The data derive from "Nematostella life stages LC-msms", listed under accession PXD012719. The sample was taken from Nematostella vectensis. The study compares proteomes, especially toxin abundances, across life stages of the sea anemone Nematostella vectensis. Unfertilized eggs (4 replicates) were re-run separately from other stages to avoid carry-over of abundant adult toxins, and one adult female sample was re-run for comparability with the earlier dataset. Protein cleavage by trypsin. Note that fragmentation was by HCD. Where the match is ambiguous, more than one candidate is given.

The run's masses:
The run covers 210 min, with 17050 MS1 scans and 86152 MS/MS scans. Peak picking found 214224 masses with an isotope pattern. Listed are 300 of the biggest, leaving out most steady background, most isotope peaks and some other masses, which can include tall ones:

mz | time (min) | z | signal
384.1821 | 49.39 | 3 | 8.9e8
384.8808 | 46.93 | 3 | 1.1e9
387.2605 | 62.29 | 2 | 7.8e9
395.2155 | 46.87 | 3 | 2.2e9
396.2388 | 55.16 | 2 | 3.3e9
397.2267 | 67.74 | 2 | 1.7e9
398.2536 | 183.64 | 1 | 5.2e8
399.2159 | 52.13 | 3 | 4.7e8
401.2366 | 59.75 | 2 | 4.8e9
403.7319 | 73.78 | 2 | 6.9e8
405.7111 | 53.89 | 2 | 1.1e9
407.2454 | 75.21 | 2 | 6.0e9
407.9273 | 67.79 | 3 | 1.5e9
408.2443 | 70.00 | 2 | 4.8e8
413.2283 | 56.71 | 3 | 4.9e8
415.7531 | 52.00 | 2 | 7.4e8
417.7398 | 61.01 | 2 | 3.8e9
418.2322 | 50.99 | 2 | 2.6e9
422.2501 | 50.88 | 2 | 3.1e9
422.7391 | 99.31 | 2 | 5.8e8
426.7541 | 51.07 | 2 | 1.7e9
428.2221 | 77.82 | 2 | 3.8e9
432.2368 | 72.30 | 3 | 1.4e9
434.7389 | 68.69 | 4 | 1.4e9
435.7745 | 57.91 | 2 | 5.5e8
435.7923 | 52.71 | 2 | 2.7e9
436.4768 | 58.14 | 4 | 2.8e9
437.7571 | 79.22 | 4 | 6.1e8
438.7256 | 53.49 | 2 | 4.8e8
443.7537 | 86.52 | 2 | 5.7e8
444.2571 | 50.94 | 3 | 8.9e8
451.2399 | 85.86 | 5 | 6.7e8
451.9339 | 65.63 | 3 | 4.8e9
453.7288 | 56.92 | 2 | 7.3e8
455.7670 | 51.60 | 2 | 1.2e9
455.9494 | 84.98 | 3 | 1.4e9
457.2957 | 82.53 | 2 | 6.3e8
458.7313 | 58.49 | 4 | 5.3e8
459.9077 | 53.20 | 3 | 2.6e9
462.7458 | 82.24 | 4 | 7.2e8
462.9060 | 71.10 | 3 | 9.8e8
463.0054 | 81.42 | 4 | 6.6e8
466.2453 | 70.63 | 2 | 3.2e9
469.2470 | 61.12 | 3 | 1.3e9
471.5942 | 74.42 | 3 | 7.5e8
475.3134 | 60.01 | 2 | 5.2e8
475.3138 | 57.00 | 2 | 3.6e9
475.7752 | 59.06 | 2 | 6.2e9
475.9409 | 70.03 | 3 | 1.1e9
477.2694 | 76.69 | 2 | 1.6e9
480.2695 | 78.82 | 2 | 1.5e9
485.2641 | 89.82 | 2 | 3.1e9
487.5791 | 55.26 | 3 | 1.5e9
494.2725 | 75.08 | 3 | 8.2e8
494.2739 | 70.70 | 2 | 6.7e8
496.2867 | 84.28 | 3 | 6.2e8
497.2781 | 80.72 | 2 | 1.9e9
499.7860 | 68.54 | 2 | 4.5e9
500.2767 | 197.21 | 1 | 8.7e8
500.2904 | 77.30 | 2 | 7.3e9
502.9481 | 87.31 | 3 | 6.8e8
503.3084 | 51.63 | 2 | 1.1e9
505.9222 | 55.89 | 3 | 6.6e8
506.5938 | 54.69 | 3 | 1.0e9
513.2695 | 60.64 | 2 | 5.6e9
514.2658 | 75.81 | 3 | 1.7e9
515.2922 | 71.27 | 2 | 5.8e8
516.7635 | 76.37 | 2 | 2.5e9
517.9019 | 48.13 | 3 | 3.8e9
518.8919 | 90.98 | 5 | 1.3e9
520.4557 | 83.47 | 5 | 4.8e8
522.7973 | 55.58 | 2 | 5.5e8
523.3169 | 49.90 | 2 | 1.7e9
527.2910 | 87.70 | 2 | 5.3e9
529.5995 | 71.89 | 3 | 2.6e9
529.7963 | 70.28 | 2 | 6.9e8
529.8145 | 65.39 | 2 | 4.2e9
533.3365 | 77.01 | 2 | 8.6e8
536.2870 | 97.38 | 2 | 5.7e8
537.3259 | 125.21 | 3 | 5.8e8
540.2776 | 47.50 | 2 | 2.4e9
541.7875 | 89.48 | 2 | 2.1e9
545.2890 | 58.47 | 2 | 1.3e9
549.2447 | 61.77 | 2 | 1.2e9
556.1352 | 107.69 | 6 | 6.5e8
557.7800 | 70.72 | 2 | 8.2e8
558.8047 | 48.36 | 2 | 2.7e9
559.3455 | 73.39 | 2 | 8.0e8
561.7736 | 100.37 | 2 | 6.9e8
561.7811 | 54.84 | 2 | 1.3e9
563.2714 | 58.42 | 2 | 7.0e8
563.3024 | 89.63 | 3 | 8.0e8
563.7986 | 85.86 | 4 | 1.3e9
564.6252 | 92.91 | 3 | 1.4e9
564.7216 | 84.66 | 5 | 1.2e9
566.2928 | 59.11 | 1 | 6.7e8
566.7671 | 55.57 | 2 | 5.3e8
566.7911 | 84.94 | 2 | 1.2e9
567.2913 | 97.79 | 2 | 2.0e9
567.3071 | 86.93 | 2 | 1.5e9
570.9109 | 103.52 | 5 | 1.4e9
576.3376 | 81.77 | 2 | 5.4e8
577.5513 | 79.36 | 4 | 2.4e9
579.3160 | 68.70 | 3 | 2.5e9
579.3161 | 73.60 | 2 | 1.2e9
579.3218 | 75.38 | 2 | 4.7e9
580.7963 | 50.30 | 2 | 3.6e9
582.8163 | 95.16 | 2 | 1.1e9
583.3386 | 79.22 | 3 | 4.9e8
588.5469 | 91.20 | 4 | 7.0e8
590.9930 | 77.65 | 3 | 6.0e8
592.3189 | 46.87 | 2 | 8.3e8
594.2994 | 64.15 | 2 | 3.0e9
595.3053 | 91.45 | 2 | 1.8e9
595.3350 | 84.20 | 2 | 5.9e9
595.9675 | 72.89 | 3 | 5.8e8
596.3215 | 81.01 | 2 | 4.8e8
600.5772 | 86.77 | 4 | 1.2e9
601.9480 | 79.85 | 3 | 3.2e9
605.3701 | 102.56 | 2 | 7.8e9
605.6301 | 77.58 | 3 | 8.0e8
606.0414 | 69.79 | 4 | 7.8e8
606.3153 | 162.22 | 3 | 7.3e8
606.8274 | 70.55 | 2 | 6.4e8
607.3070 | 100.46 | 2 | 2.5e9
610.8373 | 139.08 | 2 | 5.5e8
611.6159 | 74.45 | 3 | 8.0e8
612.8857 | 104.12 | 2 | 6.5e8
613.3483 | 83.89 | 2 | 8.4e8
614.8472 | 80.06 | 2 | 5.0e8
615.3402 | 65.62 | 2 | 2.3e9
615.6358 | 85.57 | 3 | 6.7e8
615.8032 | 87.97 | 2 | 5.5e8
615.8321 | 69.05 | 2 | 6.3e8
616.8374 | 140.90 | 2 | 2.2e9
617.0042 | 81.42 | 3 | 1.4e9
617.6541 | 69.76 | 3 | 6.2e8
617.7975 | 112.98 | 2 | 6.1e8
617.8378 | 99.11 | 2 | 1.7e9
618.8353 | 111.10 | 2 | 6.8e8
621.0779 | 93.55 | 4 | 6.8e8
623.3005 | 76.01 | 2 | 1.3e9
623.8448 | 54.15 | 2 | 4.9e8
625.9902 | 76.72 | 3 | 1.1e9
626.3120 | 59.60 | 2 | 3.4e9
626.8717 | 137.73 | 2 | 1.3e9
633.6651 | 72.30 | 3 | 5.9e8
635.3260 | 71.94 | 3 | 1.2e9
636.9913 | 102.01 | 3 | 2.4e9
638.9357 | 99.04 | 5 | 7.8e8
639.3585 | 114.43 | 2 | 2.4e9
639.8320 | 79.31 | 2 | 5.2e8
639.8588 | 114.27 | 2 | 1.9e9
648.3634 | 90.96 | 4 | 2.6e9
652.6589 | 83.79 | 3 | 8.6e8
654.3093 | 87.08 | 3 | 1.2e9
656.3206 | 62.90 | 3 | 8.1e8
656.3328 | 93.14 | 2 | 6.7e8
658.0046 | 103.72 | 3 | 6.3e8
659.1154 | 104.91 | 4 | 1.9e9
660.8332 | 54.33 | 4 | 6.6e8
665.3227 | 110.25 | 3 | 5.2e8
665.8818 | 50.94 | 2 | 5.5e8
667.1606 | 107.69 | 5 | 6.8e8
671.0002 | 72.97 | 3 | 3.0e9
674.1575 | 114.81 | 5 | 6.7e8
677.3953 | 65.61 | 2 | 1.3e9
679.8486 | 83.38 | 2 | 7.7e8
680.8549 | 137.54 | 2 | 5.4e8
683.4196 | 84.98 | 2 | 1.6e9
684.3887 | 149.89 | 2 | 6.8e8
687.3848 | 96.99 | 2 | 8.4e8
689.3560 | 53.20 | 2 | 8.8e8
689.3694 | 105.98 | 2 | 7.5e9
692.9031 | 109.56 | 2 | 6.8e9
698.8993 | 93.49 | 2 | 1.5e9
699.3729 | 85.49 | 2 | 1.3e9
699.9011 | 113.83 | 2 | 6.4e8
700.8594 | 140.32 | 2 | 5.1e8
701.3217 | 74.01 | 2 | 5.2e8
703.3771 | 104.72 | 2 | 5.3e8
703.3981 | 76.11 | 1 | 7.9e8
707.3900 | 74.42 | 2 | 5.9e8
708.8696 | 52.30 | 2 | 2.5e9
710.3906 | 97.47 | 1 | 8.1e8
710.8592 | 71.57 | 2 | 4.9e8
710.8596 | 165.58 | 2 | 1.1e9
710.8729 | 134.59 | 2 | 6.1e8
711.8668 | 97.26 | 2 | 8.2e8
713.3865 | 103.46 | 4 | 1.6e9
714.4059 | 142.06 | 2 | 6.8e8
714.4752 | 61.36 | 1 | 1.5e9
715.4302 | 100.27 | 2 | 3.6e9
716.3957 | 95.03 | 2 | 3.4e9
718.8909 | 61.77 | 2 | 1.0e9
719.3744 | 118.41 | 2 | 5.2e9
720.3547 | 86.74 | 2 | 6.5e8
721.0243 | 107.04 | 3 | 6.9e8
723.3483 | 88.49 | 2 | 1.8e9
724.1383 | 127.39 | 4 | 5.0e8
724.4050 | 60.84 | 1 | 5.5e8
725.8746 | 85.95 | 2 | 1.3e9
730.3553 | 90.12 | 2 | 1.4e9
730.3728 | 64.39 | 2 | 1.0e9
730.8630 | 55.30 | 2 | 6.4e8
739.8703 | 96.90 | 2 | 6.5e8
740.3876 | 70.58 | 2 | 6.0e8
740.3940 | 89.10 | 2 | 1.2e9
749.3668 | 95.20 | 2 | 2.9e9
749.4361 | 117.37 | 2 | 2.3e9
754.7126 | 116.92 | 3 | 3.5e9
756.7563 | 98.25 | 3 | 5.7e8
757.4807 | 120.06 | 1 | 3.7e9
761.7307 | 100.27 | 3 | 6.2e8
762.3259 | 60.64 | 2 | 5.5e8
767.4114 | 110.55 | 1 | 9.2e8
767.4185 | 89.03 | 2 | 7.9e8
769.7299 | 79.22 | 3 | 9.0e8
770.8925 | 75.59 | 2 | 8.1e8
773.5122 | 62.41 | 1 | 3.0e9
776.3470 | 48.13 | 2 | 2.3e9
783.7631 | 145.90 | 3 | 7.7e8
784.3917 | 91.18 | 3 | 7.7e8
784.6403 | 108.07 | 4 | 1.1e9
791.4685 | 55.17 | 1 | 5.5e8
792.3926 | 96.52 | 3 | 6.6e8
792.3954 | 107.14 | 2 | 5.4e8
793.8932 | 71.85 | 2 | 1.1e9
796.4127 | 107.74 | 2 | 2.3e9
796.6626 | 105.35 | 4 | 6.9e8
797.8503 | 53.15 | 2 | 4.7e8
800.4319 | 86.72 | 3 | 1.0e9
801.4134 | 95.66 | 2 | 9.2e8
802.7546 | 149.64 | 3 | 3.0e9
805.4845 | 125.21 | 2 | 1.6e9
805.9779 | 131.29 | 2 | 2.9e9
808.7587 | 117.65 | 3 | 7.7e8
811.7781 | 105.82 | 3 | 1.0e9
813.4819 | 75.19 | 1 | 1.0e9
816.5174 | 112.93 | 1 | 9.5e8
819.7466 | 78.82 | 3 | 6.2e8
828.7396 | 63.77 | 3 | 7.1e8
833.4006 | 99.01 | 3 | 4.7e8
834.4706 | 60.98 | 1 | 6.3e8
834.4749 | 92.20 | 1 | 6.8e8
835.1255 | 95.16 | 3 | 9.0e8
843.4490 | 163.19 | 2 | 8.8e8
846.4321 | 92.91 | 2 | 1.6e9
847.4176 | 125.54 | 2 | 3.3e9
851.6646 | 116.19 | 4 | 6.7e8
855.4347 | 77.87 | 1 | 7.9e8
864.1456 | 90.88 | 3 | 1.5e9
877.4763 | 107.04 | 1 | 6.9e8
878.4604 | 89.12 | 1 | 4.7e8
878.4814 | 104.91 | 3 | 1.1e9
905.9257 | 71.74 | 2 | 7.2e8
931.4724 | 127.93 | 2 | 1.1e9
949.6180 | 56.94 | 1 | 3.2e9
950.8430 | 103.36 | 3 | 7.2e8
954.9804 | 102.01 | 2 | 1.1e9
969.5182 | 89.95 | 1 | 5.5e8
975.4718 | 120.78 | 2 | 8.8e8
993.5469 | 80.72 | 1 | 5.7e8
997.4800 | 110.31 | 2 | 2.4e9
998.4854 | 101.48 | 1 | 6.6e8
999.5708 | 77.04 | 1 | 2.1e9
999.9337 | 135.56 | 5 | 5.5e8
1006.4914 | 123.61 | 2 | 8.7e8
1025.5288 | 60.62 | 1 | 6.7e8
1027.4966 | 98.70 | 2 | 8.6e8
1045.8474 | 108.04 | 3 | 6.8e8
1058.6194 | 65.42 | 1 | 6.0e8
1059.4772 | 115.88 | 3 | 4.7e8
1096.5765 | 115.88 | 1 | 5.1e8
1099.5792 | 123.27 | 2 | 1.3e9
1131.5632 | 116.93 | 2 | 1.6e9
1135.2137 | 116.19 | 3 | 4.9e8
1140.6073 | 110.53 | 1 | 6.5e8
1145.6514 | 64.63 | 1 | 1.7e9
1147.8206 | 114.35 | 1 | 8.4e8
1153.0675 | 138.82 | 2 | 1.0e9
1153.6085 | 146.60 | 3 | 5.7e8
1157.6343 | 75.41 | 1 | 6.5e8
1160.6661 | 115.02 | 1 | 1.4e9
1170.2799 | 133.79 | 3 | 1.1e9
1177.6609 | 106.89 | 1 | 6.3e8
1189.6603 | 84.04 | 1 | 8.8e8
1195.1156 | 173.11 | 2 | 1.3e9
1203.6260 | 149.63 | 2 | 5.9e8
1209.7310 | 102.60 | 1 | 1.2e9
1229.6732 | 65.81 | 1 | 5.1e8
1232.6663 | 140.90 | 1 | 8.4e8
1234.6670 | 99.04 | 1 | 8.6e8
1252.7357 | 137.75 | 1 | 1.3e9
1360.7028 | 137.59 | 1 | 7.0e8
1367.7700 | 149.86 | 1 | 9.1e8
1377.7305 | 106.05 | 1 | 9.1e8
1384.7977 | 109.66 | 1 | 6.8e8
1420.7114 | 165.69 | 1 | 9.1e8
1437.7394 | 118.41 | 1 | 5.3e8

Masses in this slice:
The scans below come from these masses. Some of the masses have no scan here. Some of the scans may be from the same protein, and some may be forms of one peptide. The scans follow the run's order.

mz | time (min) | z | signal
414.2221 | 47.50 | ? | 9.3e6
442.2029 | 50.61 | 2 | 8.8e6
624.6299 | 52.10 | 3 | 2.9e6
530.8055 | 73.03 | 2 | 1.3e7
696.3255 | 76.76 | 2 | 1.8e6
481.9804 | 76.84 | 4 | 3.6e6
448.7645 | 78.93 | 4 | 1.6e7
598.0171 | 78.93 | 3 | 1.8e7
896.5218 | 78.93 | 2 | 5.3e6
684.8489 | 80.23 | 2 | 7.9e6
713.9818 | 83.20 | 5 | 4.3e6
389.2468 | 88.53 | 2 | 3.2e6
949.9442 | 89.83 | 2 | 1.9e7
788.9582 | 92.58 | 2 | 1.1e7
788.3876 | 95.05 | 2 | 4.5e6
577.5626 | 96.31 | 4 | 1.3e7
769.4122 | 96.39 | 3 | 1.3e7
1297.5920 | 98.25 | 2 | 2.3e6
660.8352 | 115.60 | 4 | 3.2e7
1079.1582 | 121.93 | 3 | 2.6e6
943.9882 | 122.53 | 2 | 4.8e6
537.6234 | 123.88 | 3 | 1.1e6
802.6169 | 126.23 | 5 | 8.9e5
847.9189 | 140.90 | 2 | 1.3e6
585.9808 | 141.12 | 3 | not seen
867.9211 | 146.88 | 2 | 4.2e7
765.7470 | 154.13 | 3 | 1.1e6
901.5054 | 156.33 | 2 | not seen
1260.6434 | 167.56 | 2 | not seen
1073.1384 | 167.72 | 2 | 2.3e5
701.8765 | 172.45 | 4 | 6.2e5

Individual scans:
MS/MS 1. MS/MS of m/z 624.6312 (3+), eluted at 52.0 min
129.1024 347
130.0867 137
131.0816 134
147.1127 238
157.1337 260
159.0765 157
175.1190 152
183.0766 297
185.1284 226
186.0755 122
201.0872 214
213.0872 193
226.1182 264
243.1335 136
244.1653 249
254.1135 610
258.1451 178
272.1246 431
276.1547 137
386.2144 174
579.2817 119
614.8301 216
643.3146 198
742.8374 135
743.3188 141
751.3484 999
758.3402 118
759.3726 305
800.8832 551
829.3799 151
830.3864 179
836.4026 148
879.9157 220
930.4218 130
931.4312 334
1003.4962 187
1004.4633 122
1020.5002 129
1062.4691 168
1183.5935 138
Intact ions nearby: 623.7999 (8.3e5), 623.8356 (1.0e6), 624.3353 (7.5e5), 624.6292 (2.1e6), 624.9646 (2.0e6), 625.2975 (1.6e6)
Proposed peptide: (+42.01)-ASAVSEQHNFPKEEEK
P(correct): 99%
Protein: Isoleucine--tRNA ligase, cytoplasmic (NEMVEDRAFT_v1g168885, A7SCA3)
Labelled peaks: 129.10 = y_1-H2O, 130.09 = y_1-NH3, 131.08 = internal-SA-CO, 147.11 = y_1, 159.08 = internal-SA, 183.08 = b_2-H2O, 201.09 = b_2, 254.11 = b_3-H2O, 258.15 = y_2-H2O, 272.12 = b_3, 276.15 = y_2, 579.28 = y_9²⁺, 643.31 = y_10²⁺, 742.84 = y_12-NH3²⁺, 751.35 = y_12²⁺, 800.88 = y_13²⁺, 836.40 = y_14²⁺, 879.92 = y_15²⁺, 1020.50 = y_8
Likely co-fragmented peptide: ALMTADQEGPGR, 2+, precursor 623.30. Ions: 175.12 = y_1, 185.13 = b_2, 386.21 = y_4, 758.34 = y_7, 829.38 = y_8, 930.42 = y_9

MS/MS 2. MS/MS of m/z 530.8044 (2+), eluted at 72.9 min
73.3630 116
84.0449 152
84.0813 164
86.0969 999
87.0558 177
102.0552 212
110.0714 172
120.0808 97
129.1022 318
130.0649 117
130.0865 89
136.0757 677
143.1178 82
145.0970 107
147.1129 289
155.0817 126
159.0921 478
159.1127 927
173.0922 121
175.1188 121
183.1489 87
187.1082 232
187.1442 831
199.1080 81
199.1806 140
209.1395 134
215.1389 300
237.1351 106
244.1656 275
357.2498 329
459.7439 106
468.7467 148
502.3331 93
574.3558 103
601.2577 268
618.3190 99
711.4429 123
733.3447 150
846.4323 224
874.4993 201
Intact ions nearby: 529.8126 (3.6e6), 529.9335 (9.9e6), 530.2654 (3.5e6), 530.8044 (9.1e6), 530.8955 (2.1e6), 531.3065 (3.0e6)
Proposed peptide: SVYGSPIPLK
P(correct): 90%
Protein: Proteasome subunit alpha type (NEMVEDRAFT_v1g235516, A7SIA2)
Labelled peaks: 84.08 = imm. K-NH3, 86.10 = imm. L/I, 129.10 = y_1-H2O, 130.09 = y_1-NH3, 136.08 = imm. Y, 147.11 = y_1, 159.11 = a_2, 187.11 = b_2, 357.25 = y_3, 711.44 = y_7, 874.50 = y_8

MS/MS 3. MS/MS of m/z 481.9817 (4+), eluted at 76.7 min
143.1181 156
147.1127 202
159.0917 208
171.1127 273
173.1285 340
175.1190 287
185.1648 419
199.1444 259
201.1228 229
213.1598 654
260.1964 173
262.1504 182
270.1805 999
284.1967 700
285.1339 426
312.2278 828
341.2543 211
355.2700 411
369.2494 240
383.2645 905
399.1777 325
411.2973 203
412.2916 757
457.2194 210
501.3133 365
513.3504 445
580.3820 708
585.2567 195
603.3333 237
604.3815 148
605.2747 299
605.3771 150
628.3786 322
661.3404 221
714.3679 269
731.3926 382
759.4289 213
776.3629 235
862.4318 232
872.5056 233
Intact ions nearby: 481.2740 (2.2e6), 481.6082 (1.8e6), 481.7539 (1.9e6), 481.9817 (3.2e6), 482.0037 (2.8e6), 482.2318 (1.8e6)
Proposed peptide: FHNWLQNAHDWNVSR at M+1
P(correct): 98%
Protein: Isoleucine--tRNA ligase, cytoplasmic (NEMVEDRAFT_v1g168885, A7SCA3)
Labelled peaks: 159.09 = imm. W, 175.12 = y_1, 262.15 = y_2, 285.13 = b_2, 399.18 = b_3, 457.22 = y_7²⁺, 585.26 = b_4, 605.27 = y_10-NH3²⁺, 661.34 = y_5, 776.36 = y_6

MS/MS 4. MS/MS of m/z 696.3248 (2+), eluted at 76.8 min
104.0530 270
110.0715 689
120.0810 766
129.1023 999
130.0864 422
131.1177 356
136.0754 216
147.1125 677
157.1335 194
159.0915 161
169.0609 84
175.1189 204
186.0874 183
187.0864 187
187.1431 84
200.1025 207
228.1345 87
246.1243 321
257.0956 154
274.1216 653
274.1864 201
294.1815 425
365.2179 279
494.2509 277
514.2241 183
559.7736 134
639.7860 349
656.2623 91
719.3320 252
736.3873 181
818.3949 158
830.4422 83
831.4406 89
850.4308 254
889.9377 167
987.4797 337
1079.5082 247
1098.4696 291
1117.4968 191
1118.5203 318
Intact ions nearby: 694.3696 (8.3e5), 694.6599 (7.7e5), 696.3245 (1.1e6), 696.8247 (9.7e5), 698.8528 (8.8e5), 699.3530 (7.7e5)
Proposed peptide: LC(+57.02)MHNIEEAFK
P(correct): 99%
Protein: Thymus-specific serine protease (NEMVEDRAFT_v1g175585, A7SYK4)
Labelled peaks: 104.05 = imm. M, 110.07 = imm. H, 120.08 = imm. F, 129.10 = y_1-H2O, 130.09 = y_1-NH3, 147.11 = y_1, 228.13 = internal-NI, 246.12 = a_2, 274.12 = b_2, 294.18 = y_2, 365.22 = y_3, 494.25 = y_8²⁺, 514.22 = b_8²⁺, 559.77 = y_9²⁺, 639.79 = y_10²⁺, 656.26 = b_5, 736.39 = y_6, 850.43 = y_7, 987.48 = y_8, 1098.47 = b_9, 1118.52 = y_9

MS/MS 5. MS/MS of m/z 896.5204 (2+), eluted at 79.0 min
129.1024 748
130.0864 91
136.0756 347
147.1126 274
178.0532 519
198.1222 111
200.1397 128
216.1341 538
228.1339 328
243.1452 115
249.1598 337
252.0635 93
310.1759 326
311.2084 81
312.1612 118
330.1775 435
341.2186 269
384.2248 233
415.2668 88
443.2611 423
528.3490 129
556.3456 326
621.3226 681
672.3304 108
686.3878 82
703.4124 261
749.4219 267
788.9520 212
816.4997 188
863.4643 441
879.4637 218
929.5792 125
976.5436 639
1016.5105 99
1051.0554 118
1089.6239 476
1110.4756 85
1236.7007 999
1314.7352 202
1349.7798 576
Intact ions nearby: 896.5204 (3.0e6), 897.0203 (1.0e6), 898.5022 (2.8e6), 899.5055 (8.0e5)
Proposed peptide: SKNILFIINKPDVYK
P(correct): 99%
Protein: NAC-A/B domain-containing protein (NEMVEDRAFT_v1g240229, A7RRQ8)
Labelled peaks: 129.10 = y_1-H2O, 130.09 = y_1-NH3, 136.08 = imm. Y, 147.11 = y_1, 198.12 = b_2-H2O, 200.14 = internal-NI-CO, 216.13 = b_2, 228.13 = internal-NI, 243.15 = internal-KN, 310.18 = y_2, 330.18 = b_3, 341.22 = internal-NIL, 415.27 = a_4, 443.26 = b_4, 528.35 = a_5, 556.35 = b_5, 621.32 = y_5, 686.39 = b_6-NH3, 703.41 = b_6, 749.42 = y_6, 788.95 = y_13²⁺, 816.50 = b_7, 863.46 = y_7, 929.58 = b_8, 976.54 = y_8, 1089.62 = y_9, 1236.70 = y_10, 1349.78 = y_11

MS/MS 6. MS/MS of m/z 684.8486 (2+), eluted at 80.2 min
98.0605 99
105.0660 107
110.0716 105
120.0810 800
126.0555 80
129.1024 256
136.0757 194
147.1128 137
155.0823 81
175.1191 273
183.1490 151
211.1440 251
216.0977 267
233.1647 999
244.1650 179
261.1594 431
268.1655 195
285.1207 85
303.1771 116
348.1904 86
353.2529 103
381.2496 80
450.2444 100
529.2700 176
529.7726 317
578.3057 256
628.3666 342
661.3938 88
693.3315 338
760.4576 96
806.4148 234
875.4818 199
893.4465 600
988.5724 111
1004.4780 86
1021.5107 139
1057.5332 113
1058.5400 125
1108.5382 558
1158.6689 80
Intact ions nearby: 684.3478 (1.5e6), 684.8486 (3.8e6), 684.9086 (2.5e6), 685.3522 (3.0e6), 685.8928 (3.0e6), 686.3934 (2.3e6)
Proposed peptide: FLSQSIDQFQR
P(correct): 99%
Protein: Isoleucine--tRNA ligase, cytoplasmic (NEMVEDRAFT_v1g168885, A7SCA3)
Labelled peaks: 120.08 = imm. F, 175.12 = y_1, 216.10 = internal-SQ, 233.16 = a_2, 261.16 = b_2, 303.18 = y_2, 348.19 = b_3, 450.24 = y_3, 578.31 = y_4, 693.33 = y_5, 806.41 = y_6, 893.45 = y_7, 1004.48 = y_8-NH3, 1021.51 = y_8, 1108.54 = y_9

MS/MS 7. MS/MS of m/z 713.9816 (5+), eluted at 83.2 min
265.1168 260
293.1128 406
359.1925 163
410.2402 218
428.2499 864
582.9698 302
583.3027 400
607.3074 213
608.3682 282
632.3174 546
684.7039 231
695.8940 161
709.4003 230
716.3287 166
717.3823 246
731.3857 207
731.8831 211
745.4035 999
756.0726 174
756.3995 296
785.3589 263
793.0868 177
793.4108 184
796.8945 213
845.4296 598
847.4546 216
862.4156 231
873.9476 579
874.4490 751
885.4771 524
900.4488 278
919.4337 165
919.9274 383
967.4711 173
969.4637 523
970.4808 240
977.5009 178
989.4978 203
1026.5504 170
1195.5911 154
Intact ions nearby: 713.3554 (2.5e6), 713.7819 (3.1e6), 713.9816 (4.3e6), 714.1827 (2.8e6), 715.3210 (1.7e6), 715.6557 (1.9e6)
Proposed peptide: HAFLYLPISQQDVTEQGIHGNPPALKPHTAVGK at M+2
P(correct): 55%
Protein: Suppressor of Ty 6 homolog (NEMVEDRAFT_v1g192816, A7SRR7), if the peptide is right
Labelled peaks: 410.24 = y_8-H2O²⁺, 608.37 = y_12²⁺, 632.32 = b_5, 684.70 = y_20³⁺, 709.40 = y_7, 745.40 = b_6, 756.07 = y_22³⁺, 1026.55 = y_20²⁺

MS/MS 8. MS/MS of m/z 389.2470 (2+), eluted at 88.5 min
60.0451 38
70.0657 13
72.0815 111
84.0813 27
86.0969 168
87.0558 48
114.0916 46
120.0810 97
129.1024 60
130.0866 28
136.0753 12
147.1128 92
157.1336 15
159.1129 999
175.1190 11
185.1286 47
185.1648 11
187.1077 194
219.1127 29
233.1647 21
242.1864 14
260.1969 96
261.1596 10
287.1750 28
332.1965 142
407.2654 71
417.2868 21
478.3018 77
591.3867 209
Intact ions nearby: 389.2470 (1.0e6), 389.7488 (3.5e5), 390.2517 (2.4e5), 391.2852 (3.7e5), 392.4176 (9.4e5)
Proposed peptide: SVLAFLK
P(correct): 99%
Protein: Nocturnin (NEMVEDRAFT_v1g246401, A7SNM0)
Labelled peaks: 60.05 = a_1, 72.08 = imm. V, 84.08 = imm. K-NH3, 86.10 = imm. L/I, 120.08 = imm. F, 129.10 = y_1-H2O, 130.09 = y_1-NH3, 147.11 = y_1, 157.13 = internal-LA-CO, 159.11 = a_2, 185.13 = internal-LA, 187.11 = b_2, 219.11 = internal-AF, 233.16 = internal-FL-CO, 242.19 = y_2-H2O, 260.20 = y_2, 261.16 = internal-FL, 332.20 = internal-LAF, 407.27 = y_3, 478.30 = y_4, 591.39 = y_5

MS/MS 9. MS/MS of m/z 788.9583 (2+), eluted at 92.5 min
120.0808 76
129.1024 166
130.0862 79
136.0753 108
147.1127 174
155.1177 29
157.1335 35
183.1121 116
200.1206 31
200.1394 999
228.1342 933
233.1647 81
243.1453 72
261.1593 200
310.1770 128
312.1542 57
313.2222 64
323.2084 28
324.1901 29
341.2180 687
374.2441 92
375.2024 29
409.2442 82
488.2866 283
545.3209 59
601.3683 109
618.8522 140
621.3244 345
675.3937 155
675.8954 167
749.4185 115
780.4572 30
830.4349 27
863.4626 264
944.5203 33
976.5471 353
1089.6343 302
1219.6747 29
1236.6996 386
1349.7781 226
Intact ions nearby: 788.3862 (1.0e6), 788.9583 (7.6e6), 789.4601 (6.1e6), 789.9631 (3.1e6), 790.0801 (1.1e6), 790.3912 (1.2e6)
Relative to scan 5, this peptide measures about 215.12 Da lighter. Shared peaks include that scan's y_2, y_5, y_6, y_7, y_8, y_9, y_10 and y_11. Moved by the same mass: scan 5's b_4 to 228.13 (b_2 here), b_5 to 341.22 (b_3 here), b_6 to 488.29 (b_4 here), b_7 to 601.37 (b_5 here).
Proposed peptide: NILFIINKPDVYK
P(correct): 99%
Protein: NAC-A/B domain-containing protein (NEMVEDRAFT_v1g240229, A7RRQ8)
Labelled peaks: 120.08 = imm. F, 129.10 = y_1-H2O, 130.09 = y_1-NH3, 136.08 = imm. Y, 147.11 = y_1, 200.14 = a_2, 228.13 = b_2, 233.16 = internal-LF-CO, 243.15 = internal-NK, 261.16 = internal-LF, 310.18 = y_2, 312.15 = internal-PDV, 313.22 = a_3, 323.21 = b_3-H2O, 324.19 = b_3-NH3, 341.22 = b_3, 374.24 = internal-ILF, 409.24 = y_3, 488.29 = b_4, 545.32 = y_9²⁺, 601.37 = b_5, 618.85 = y_10²⁺, 621.32 = y_5, 675.39 = y_11²⁺, 675.90 = y_11²⁺+i, 749.42 = y_6, 863.46 = y_7, 976.55 = y_8, 1089.63 = y_9, 1219.67 = y_10-NH3, 1236.70 = y_10, 1349.78 = y_11

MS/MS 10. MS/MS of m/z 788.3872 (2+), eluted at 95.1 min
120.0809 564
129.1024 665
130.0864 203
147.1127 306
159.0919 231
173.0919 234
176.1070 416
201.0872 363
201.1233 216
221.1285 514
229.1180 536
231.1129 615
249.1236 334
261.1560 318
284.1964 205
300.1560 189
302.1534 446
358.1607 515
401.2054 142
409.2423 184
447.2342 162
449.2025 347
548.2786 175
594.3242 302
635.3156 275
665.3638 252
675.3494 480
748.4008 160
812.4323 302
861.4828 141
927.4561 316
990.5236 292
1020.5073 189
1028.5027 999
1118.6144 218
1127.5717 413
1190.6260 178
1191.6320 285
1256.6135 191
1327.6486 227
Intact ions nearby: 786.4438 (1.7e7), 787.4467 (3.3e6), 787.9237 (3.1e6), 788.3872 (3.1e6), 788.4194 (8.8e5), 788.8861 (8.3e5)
Proposed peptide: FTAEVTDFAGQYVK
P(correct): 99%
Protein: Isoleucine--tRNA ligase, cytoplasmic (NEMVEDRAFT_v1g168885, A7SCA3)
Labelled peaks: 120.08 = imm. F, 129.10 = y_1-H2O, 130.09 = y_1-NH3, 147.11 = y_1, 173.09 = internal-TA, 201.09 = internal-AE, 201.12 = internal-VT, 221.13 = a_2, 229.12 = internal-EV, 231.11 = b_2-H2O, 249.12 = b_2, 300.16 = internal-AEV, 302.15 = b_3-H2O, 401.21 = internal-TAEV, 409.24 = y_3, 449.20 = b_4, 594.32 = y_5, 665.36 = y_6, 812.43 = y_7, 927.46 = y_8, 1028.50 = y_9, 1127.57 = y_10, 1256.61 = y_11, 1327.65 = y_12

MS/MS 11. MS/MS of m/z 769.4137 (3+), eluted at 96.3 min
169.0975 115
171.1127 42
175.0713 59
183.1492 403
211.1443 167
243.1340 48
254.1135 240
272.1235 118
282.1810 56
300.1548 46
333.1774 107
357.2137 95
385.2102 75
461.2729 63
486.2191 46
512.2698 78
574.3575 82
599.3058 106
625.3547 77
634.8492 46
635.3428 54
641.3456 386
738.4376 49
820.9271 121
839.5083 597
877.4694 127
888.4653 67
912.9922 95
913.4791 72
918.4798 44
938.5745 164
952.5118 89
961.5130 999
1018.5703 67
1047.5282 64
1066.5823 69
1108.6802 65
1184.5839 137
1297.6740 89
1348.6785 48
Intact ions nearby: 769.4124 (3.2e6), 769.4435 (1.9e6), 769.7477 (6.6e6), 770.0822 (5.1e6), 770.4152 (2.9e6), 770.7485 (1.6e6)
Proposed peptide: SSPLPALTEIIHEQTDIKGEK
P(correct): 99%
Protein: Isoleucine--tRNA ligase, cytoplasmic (NEMVEDRAFT_v1g168885, A7SCA3)
Labelled peaks: 169.10 = internal-PA, 175.07 = b_2, 183.15 = internal-PL-CO, 211.14 = internal-PL, 243.13 = internal-EI, 254.11 = b_3-H2O, 272.12 = b_3, 282.18 = internal-LPA, 333.18 = y_3, 357.21 = a_4, 385.21 = b_4, 461.27 = y_4, 512.27 = internal-PALTE, 574.36 = y_5, 625.35 = internal-PALTEI, 820.93 = y_14²⁺, 877.47 = y_15²⁺, 912.99 = y_16²⁺, 918.48 = y_8, 952.51 = y_17-H2O²⁺, 961.51 = y_17²⁺, 1047.53 = y_9, 1066.58 = y_19²⁺, 1184.58 = y_10, 1297.67 = y_11

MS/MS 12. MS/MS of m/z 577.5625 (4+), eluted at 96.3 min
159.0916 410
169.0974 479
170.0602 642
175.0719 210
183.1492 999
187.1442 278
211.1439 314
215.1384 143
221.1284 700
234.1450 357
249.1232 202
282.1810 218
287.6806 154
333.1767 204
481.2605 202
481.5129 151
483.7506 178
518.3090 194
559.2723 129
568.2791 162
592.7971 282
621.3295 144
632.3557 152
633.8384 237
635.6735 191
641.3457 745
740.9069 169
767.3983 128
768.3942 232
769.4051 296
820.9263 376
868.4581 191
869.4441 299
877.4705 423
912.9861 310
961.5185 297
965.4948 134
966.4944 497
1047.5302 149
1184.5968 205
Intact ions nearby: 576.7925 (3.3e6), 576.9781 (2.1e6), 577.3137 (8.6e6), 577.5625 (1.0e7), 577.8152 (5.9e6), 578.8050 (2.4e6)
Proposed peptide: SSPLPALTEIIHEQTDIKGEK at M+1
P(correct): 90%
Protein: Isoleucine--tRNA ligase, cytoplasmic (NEMVEDRAFT_v1g168885, A7SCA3)
Labelled peaks: 175.07 = b_2, 282.18 = internal-LPA, 287.68 = y_5²⁺, 333.18 = y_3, 592.80 = y_10²⁺, 641.35 = y_17³⁺, 820.93 = y_14²⁺, 868.46 = y_15-H2O²⁺, 877.47 = y_15²⁺, 912.99 = y_16²⁺, 961.52 = y_17²⁺, 1047.53 = y_9, 1184.60 = y_10

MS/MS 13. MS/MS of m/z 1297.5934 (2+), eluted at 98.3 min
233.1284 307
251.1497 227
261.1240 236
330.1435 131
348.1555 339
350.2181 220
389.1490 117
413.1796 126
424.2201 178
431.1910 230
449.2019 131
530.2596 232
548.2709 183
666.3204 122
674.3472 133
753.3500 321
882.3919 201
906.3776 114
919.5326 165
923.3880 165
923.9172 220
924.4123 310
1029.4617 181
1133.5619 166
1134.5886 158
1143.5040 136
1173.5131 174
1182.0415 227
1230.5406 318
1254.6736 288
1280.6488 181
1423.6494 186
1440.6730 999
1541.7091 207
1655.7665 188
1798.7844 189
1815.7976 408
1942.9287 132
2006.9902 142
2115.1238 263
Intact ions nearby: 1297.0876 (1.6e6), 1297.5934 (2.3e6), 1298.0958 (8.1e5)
Proposed peptide: VMPYSTVC(+57.02)NTPLSNFESNQNYK at M+1
P(correct): 99%
Protein: Isoleucine--tRNA ligase, cytoplasmic (NEMVEDRAFT_v1g168885, A7SCA3)
Labelled peaks: 233.13 = internal-PY-CO, 261.12 = internal-PY, 330.14 = internal-PYS-H2O, 348.16 = internal-PYS, 424.22 = y_3, 449.20 = internal-PYST, 548.27 = internal-PYSTV, 666.32 = y_5, 753.35 = y_6, 882.39 = y_7, 1029.46 = y_8, 1143.50 = y_9, 1173.51 = y_20-NH3²⁺, 1182.04 = y_20²⁺, 1230.54 = y_10, 1423.65 = y_12-NH3, 1440.67 = y_12, 1541.71 = y_13, 1655.77 = y_14, 1798.78 = y_15-NH3, 1815.80 = y_15

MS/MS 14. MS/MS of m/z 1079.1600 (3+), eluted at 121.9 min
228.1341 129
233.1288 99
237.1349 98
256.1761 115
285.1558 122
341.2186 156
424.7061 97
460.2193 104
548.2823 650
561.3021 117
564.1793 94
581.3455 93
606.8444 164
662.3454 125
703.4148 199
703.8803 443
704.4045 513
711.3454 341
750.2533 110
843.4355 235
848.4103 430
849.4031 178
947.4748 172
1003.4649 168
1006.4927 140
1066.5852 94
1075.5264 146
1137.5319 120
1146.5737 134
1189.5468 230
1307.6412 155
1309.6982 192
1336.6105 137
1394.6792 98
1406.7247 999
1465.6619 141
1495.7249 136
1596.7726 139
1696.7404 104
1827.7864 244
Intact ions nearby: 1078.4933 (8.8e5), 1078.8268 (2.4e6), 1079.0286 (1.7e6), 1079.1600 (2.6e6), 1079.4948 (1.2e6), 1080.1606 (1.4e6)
Proposed peptide: RVPEVFDC(+57.02)WFESGSMPYAQVHYPFER at M+2
P(correct): 99%
Protein: Isoleucine--tRNA ligase, cytoplasmic (NEMVEDRAFT_v1g168885, A7SCA3)
Labelled peaks: 228.13 = internal-QV, 233.13 = b_4-NH3²⁺, 237.13 = internal-VH, 256.18 = b_2, 424.71 = y_6²⁺, 460.22 = internal-PYAQ, 548.28 = y_4, 581.35 = b_5, 711.35 = y_5, 843.44 = b_7, 848.41 = y_6, 947.47 = y_7, 1003.46 = b_8, 1075.53 = y_8, 1146.57 = y_9, 1189.55 = b_9, 1336.61 = b_10, 1465.66 = b_11, 1696.74 = b_14, 1827.79 = b_15

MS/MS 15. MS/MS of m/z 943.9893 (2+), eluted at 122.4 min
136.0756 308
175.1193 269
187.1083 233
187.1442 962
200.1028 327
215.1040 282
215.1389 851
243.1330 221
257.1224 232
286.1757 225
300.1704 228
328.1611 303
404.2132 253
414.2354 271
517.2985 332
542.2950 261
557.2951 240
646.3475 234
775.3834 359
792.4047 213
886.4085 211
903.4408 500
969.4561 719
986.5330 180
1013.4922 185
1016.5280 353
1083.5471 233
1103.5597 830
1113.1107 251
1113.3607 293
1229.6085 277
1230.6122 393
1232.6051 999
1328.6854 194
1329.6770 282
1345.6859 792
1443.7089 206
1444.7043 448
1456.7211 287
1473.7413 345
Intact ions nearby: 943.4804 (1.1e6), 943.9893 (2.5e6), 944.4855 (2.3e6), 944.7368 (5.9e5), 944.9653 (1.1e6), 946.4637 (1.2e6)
Proposed peptide: DVVKDVFLPWYNAYR at M+2
P(correct): 90%
Protein: Isoleucine--tRNA ligase, cytoplasmic (NEMVEDRAFT_v1g168885, A7SCA3)
Labelled peaks: 136.08 = imm. Y, 175.12 = y_1, 187.11 = a_2, 215.10 = b_2, 286.18 = a_3, 557.30 = b_5, 969.46 = y_7, 1229.61 = y_9, 1230.61 = y_9+i, 1328.69 = y_10, 1345.69 = b_11-NH3, 1443.71 = y_11, 1444.70 = y_11+i

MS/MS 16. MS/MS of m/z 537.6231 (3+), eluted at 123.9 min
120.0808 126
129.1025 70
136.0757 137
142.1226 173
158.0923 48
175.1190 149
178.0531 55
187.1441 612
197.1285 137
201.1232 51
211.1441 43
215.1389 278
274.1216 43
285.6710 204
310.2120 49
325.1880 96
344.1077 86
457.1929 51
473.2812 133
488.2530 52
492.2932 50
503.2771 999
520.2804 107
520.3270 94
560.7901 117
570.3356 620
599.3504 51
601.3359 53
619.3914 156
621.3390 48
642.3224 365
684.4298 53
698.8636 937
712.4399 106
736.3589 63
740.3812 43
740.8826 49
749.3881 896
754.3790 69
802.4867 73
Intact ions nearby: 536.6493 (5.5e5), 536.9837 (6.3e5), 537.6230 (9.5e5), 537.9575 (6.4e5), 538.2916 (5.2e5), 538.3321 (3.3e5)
Proposed peptide: ITLYDIRDELFGR
P(correct): 99%
Protein: Suppressor of Ty 6 homolog (NEMVEDRAFT_v1g192816, A7SRR7)
Labelled peaks: 120.08 = imm. F, 136.08 = imm. Y, 158.09 = y_1-NH3, 175.12 = y_1, 187.14 = a_2, 197.13 = b_2-H2O, 215.14 = b_2, 310.21 = b_3-H2O, 492.29 = y_4, 503.28 = y_8²⁺, 560.79 = y_9²⁺, 621.34 = y_5, 642.32 = y_10²⁺, 698.86 = y_11²⁺, 736.36 = y_6, 740.38 = y_12-H2O²⁺, 740.88 = y_12-H2O²⁺+i, 749.39 = y_12²⁺

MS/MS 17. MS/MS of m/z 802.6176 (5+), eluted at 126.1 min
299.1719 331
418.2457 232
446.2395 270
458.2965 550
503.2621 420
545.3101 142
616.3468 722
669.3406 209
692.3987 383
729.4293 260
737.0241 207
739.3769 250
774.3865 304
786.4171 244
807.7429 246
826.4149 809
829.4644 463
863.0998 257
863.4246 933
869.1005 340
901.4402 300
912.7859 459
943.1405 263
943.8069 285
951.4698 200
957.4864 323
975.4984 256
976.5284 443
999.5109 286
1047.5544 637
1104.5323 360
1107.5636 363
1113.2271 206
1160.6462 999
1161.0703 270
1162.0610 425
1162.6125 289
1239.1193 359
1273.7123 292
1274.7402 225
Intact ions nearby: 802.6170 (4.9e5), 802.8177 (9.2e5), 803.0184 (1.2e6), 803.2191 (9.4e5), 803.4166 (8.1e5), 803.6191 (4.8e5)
Proposed peptide: LANFVKPGGYLIMQGVLNESHYTVNGVMFHSFPLTK
P(correct): 90%
Protein: Nicotinamide N-methyltransferase-like (NEMVEDRAFT_v1g164399, A7RZ46)
Labelled peaks: 299.17 = b_3, 418.25 = a_4, 446.24 = b_4, 458.30 = y_4, 545.31 = b_5, 692.40 = y_6, 774.39 = y_20³⁺, 786.42 = b_15-H2O²⁺, 826.41 = y_22³⁺, 829.46 = y_7, 869.10 = y_23³⁺, 912.79 = y_24³⁺, 976.53 = y_8, 1047.55 = b_10, 1104.53 = y_19²⁺, 1107.56 = y_9, 1160.65 = b_11, 1161.07 = y_20²⁺, 1239.12 = y_22²⁺

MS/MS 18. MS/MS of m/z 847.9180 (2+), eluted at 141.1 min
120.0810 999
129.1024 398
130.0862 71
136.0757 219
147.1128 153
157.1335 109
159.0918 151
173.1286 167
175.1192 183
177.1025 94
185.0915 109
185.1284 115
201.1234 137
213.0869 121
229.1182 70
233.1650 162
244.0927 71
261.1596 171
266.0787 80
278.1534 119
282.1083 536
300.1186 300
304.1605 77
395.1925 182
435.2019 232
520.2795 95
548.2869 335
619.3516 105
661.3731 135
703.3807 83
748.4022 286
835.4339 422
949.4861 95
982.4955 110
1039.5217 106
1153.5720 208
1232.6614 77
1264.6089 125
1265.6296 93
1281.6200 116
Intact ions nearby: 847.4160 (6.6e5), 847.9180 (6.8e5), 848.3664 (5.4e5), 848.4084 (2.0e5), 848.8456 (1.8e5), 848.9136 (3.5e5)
Proposed peptide: no confident match

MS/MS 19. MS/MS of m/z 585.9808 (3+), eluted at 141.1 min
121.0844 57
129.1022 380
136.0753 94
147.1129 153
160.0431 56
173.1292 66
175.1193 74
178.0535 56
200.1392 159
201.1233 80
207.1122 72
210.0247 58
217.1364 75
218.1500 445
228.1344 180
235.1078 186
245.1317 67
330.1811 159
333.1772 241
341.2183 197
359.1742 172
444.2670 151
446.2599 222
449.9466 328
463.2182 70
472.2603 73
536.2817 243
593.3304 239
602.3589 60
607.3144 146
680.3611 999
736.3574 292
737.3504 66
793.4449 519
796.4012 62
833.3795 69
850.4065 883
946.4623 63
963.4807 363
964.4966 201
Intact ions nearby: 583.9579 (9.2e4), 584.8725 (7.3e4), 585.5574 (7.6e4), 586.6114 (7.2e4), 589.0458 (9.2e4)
Proposed peptide: GLDHIAENILSFLDAK
P(correct): 99%
Protein: F-box domain-containing protein (NEMVEDRAFT_v1g228088, A7RIJ5)
Labelled peaks: 129.10 = y_1-H2O, 147.11 = y_1, 200.14 = y_2-H2O, 201.12 = y_2-NH3, 207.11 = internal-SF-CO, 218.15 = y_2, 228.13 = internal-NI, 235.11 = internal-SF, 333.18 = y_3, 341.22 = internal-NIL, 446.26 = y_4, 463.22 = internal-SFLD, 536.28 = b_5, 593.33 = y_5, 607.31 = b_6, 680.36 = y_6, 736.36 = b_7, 793.44 = y_7, 796.40 = b_15-H2O²⁺, 833.38 = b_8-NH3, 850.41 = b_8, 946.46 = b_9-NH3, 963.48 = b_9

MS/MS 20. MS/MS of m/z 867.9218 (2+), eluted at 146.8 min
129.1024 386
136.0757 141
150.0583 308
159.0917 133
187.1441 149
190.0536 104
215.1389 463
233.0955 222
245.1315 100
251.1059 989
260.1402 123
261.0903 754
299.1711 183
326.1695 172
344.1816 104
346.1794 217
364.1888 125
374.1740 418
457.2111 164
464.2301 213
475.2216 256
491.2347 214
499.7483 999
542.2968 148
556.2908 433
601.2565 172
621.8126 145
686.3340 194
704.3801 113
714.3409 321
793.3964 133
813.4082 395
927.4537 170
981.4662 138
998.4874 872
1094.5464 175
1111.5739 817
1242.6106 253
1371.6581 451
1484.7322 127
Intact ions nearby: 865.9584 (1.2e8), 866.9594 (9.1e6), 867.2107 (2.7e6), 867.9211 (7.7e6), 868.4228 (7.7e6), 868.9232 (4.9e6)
Proposed peptide: KNENDIVNAIMELTM
P(correct): 99%
Protein: NAC-A/B domain-containing protein (NEMVEDRAFT_v1g240229, A7RRQ8)
Labelled peaks: 150.06 = y_1, 187.14 = internal-LT-CO, 215.14 = internal-LT, 233.10 = y_2-H2O, 245.13 = internal-IM, 251.11 = y_2, 261.09 = internal-ME, 299.17 = internal-NAI, 326.17 = internal-ELT-H2O, 344.18 = internal-ELT, 346.18 = y_3-H2O, 364.19 = y_3, 374.17 = internal-IME, 464.23 = b_8²⁺, 475.22 = y_4-H2O, 491.23 = b_9-NH3²⁺, 499.75 = b_9²⁺, 556.29 = b_10²⁺, 601.26 = b_5, 621.81 = b_11²⁺, 686.33 = b_12²⁺, 714.34 = b_6, 793.40 = b_14²⁺, 813.41 = b_7, 927.45 = b_8, 981.47 = b_9-NH3, 998.49 = b_9, 1094.55 = b_10-NH3, 1111.57 = b_10, 1242.61 = b_11, 1371.66 = b_12, 1484.73 = b_13

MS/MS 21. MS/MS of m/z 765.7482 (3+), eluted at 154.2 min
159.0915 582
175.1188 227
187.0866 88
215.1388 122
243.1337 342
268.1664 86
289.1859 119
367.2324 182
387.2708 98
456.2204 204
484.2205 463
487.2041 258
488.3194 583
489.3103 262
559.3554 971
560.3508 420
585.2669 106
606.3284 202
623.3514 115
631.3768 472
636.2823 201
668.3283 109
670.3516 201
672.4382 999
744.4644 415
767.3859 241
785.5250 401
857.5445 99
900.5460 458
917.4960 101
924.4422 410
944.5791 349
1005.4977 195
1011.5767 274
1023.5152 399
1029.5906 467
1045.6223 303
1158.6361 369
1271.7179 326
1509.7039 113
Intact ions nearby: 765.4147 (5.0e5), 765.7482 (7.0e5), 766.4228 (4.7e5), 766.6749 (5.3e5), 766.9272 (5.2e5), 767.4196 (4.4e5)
Proposed peptide: no confident match

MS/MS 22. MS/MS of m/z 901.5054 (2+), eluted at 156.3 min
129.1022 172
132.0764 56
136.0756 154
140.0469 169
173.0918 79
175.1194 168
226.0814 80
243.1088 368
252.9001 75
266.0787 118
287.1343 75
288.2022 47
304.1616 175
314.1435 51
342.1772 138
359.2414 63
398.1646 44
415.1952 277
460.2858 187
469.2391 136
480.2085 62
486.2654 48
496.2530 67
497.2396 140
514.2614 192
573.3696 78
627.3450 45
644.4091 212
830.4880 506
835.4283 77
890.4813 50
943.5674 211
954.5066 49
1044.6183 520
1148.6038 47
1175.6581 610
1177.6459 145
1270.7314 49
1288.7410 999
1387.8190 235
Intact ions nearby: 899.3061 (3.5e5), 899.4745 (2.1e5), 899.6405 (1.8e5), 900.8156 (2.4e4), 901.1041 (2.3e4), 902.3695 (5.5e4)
Proposed peptide: TANQVLMTLWALTALR
P(correct): 99%
Protein: Uncharacterized protein (NEMVEDRAFT_v1g50978, A7S9K2)
Labelled peaks: 173.09 = b_2, 175.12 = y_1, 243.11 = internal-NQ, 287.13 = b_3, 288.20 = y_2, 314.14 = internal-ANQ, 342.18 = internal-NQV, 359.24 = y_3, 398.16 = b_4-NH3, 415.20 = b_4, 460.29 = y_4, 486.27 = a_5, 496.25 = b_5-H2O, 497.24 = b_5-NH3, 514.26 = b_5, 573.37 = y_5, 627.35 = b_6, 644.41 = y_6, 830.49 = y_7, 943.57 = y_8, 954.51 = b_9-H2O, 1044.62 = y_9, 1175.66 = y_10, 1270.73 = y_11-H2O, 1288.74 = y_11, 1387.82 = y_12

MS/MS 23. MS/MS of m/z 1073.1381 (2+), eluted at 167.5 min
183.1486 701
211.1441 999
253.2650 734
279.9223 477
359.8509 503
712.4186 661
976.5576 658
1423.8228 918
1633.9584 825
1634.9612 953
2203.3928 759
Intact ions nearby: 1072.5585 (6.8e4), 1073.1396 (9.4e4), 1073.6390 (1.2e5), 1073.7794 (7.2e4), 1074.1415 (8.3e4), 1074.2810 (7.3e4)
Proposed peptide: TSPLIPLPPPLYAALNNILK
P(correct): 60%
Protein: Steroid 5-alpha reductase C-terminal domain-containing protein (NEMVEDRAFT_v1g232111, A7RQ30), if the peptide is right
Labelled peaks: 712.42 = y_13²⁺, 1423.82 = y_13, 1633.96 = y_15, 1634.96 = y_15+i

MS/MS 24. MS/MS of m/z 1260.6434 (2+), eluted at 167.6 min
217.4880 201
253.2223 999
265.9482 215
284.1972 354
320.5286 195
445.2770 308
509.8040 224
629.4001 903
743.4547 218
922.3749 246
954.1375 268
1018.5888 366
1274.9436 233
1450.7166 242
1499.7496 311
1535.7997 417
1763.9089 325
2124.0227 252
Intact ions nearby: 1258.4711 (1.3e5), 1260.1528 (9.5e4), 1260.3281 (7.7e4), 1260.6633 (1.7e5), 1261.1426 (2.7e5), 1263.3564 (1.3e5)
Proposed peptide: LGIINDMDLC(+57.02)Q(+0.98)EVFEIALGQLK
P(correct): 75%
Also possible: LGIIN(+0.98)DMDLC(+57.02)QEVFEIALGQLK (prob. 5%)
Same sequence; the site is what is uncertain.
Protein: Thymus-specific serine protease (NEMVEDRAFT_v1g175585, A7SYK4), if the peptide is right
Labelled peaks for the leading candidate: 284.20 = b_3, 445.28 = y_4, 629.40 = y_6, 1018.59 = y_9, 1535.80 = y_13, 1763.91 = y_15, 2124.02 = y_18

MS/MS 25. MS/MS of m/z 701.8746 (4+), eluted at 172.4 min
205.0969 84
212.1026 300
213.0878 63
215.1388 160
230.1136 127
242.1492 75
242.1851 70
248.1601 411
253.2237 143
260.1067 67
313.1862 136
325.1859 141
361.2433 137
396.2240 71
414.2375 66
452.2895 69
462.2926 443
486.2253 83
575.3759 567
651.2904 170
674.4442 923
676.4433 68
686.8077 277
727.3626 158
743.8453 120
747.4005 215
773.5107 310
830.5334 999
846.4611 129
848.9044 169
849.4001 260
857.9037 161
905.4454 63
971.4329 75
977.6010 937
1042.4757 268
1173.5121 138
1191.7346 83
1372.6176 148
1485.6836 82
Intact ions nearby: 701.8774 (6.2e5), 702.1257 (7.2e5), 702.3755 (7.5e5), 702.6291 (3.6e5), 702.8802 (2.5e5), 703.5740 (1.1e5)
Proposed peptide: LKGDQGQEDAMQAIQTLFGVVLTITK
P(correct): 99%
Protein: Isoleucine--tRNA ligase, cytoplasmic (NEMVEDRAFT_v1g168885, A7SCA3)
Labelled peaks: 205.10 = internal-FG, 212.10 = internal-QT-H2O, 215.14 = internal-TL, 230.11 = internal-QT, 242.15 = internal-IQ, 242.19 = b_2, 248.16 = y_2, 260.11 = internal-MQ, 313.19 = internal-QAI, 361.24 = y_3, 396.22 = b_4-H2O, 414.24 = b_4, 462.29 = y_4, 486.23 = b_9²⁺, 575.38 = y_5, 651.29 = b_12²⁺, 674.44 = y_6, 686.81 = b_13²⁺, 727.36 = b_7, 773.51 = y_7, 830.53 = y_8, 848.90 = b_16-H2O²⁺, 849.40 = b_16-NH3²⁺, 857.90 = b_16²⁺, 905.45 = b_17-H2O²⁺, 971.43 = b_9, 977.60 = y_9, 1042.48 = b_10, 1173.51 = b_11, 1191.73 = y_11, 1372.62 = b_13, 1485.68 = b_14

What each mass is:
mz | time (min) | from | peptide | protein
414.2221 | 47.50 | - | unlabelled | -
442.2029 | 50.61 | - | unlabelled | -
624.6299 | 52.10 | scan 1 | (+42.01)-ASAVSEQHNFPKEEEK | Isoleucine--tRNA ligase, cytoplasmic (A7SCA3)
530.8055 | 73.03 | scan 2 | SVYGSPIPLK | Proteasome subunit alpha type (A7SIA2)
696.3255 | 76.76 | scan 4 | LC(+57.02)MHNIEEAFK | Thymus-specific serine protease (A7SYK4)
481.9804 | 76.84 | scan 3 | FHNWLQNAHDWNVSR at M+1 | Isoleucine--tRNA ligase, cytoplasmic (A7SCA3)
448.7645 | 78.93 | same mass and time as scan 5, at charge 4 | SKNILFIINKPDVYK | NAC-A/B domain-containing protein (A7RRQ8)
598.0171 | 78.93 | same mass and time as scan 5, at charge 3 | SKNILFIINKPDVYK | NAC-A/B domain-containing protein (A7RRQ8)
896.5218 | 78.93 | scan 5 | SKNILFIINKPDVYK | NAC-A/B domain-containing protein (A7RRQ8)
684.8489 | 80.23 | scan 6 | FLSQSIDQFQR | Isoleucine--tRNA ligase, cytoplasmic (A7SCA3)
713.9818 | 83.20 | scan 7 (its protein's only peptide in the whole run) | HAFLYLPISQQDVTEQGIHGNPPALKPHTAVGK at M+2 (uncertain) | Suppressor of Ty 6 homolog (A7SRR7), if the peptide is right (rests on one peptide)
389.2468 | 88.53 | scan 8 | SVLAFLK | Nocturnin (A7SNM0)
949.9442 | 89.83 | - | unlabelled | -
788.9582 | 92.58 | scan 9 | NILFIINKPDVYK | NAC-A/B domain-containing protein (A7RRQ8)
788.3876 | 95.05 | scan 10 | FTAEVTDFAGQYVK | Isoleucine--tRNA ligase, cytoplasmic (A7SCA3)
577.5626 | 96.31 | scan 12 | SSPLPALTEIIHEQTDIKGEK at M+1 | Isoleucine--tRNA ligase, cytoplasmic (A7SCA3)
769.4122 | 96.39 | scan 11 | SSPLPALTEIIHEQTDIKGEK | Isoleucine--tRNA ligase, cytoplasmic (A7SCA3)
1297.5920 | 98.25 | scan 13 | VMPYSTVC(+57.02)NTPLSNFESNQNYK at M+1 | Isoleucine--tRNA ligase, cytoplasmic (A7SCA3)
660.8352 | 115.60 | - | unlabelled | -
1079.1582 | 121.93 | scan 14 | RVPEVFDC(+57.02)WFESGSMPYAQVHYPFER at M+2 | Isoleucine--tRNA ligase, cytoplasmic (A7SCA3)
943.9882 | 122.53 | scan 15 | DVVKDVFLPWYNAYR at M+2 | Isoleucine--tRNA ligase, cytoplasmic (A7SCA3)
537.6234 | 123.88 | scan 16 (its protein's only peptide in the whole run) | ITLYDIRDELFGR | Suppressor of Ty 6 homolog (A7SRR7) (rests on one peptide)
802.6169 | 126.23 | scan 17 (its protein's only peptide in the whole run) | LANFVKPGGYLIMQGVLNESHYTVNGVMFHSFPLTK | Nicotinamide N-methyltransferase-like (A7RZ46) (rests on one peptide)
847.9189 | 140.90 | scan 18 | unlabelled | -
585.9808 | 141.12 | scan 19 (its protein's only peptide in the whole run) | GLDHIAENILSFLDAK | F-box domain-containing protein (A7RIJ5) (rests on one peptide)
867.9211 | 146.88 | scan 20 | KNENDIVNAIMELTM | NAC-A/B domain-containing protein (A7RRQ8)
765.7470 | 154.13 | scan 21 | unlabelled | -
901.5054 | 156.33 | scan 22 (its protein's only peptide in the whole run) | TANQVLMTLWALTALR | Uncharacterized protein (A7S9K2) (rests on one peptide)
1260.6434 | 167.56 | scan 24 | LGIINDMDLC(+57.02)Q(+0.98)EVFEIALGQLK (uncertain) | Thymus-specific serine protease (A7SYK4), if the peptide is right
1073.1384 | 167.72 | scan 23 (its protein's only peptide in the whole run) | TSPLIPLPPPLYAALNNILK (uncertain) | Steroid 5-alpha reductase C-terminal domain-containing protein (A7RQ30), if the peptide is right (rests on one peptide)
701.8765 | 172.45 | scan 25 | LKGDQGQEDAMQAIQTLFGVVLTITK | Isoleucine--tRNA ligase, cytoplasmic (A7SCA3)

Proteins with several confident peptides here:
- Scans 1, 3, 6, 10, 11, 12, 13, 14, 15 and 25: 9 peptides of Isoleucine--tRNA ligase, cytoplasmic (NEMVEDRAFT_v1g168885, A7SCA3). These scans cover residues 2-17, 166-187, 346-359, 433-447, 507-532, 635-660, 730-755 and 1031-1051 of its 1163 residues.
- Scans 5, 9 and 20: 3 peptides of NAC-A/B domain-containing protein (NEMVEDRAFT_v1g240229, A7RRQ8). These scans cover residues 89-103 and 189-203 of its 203 residues.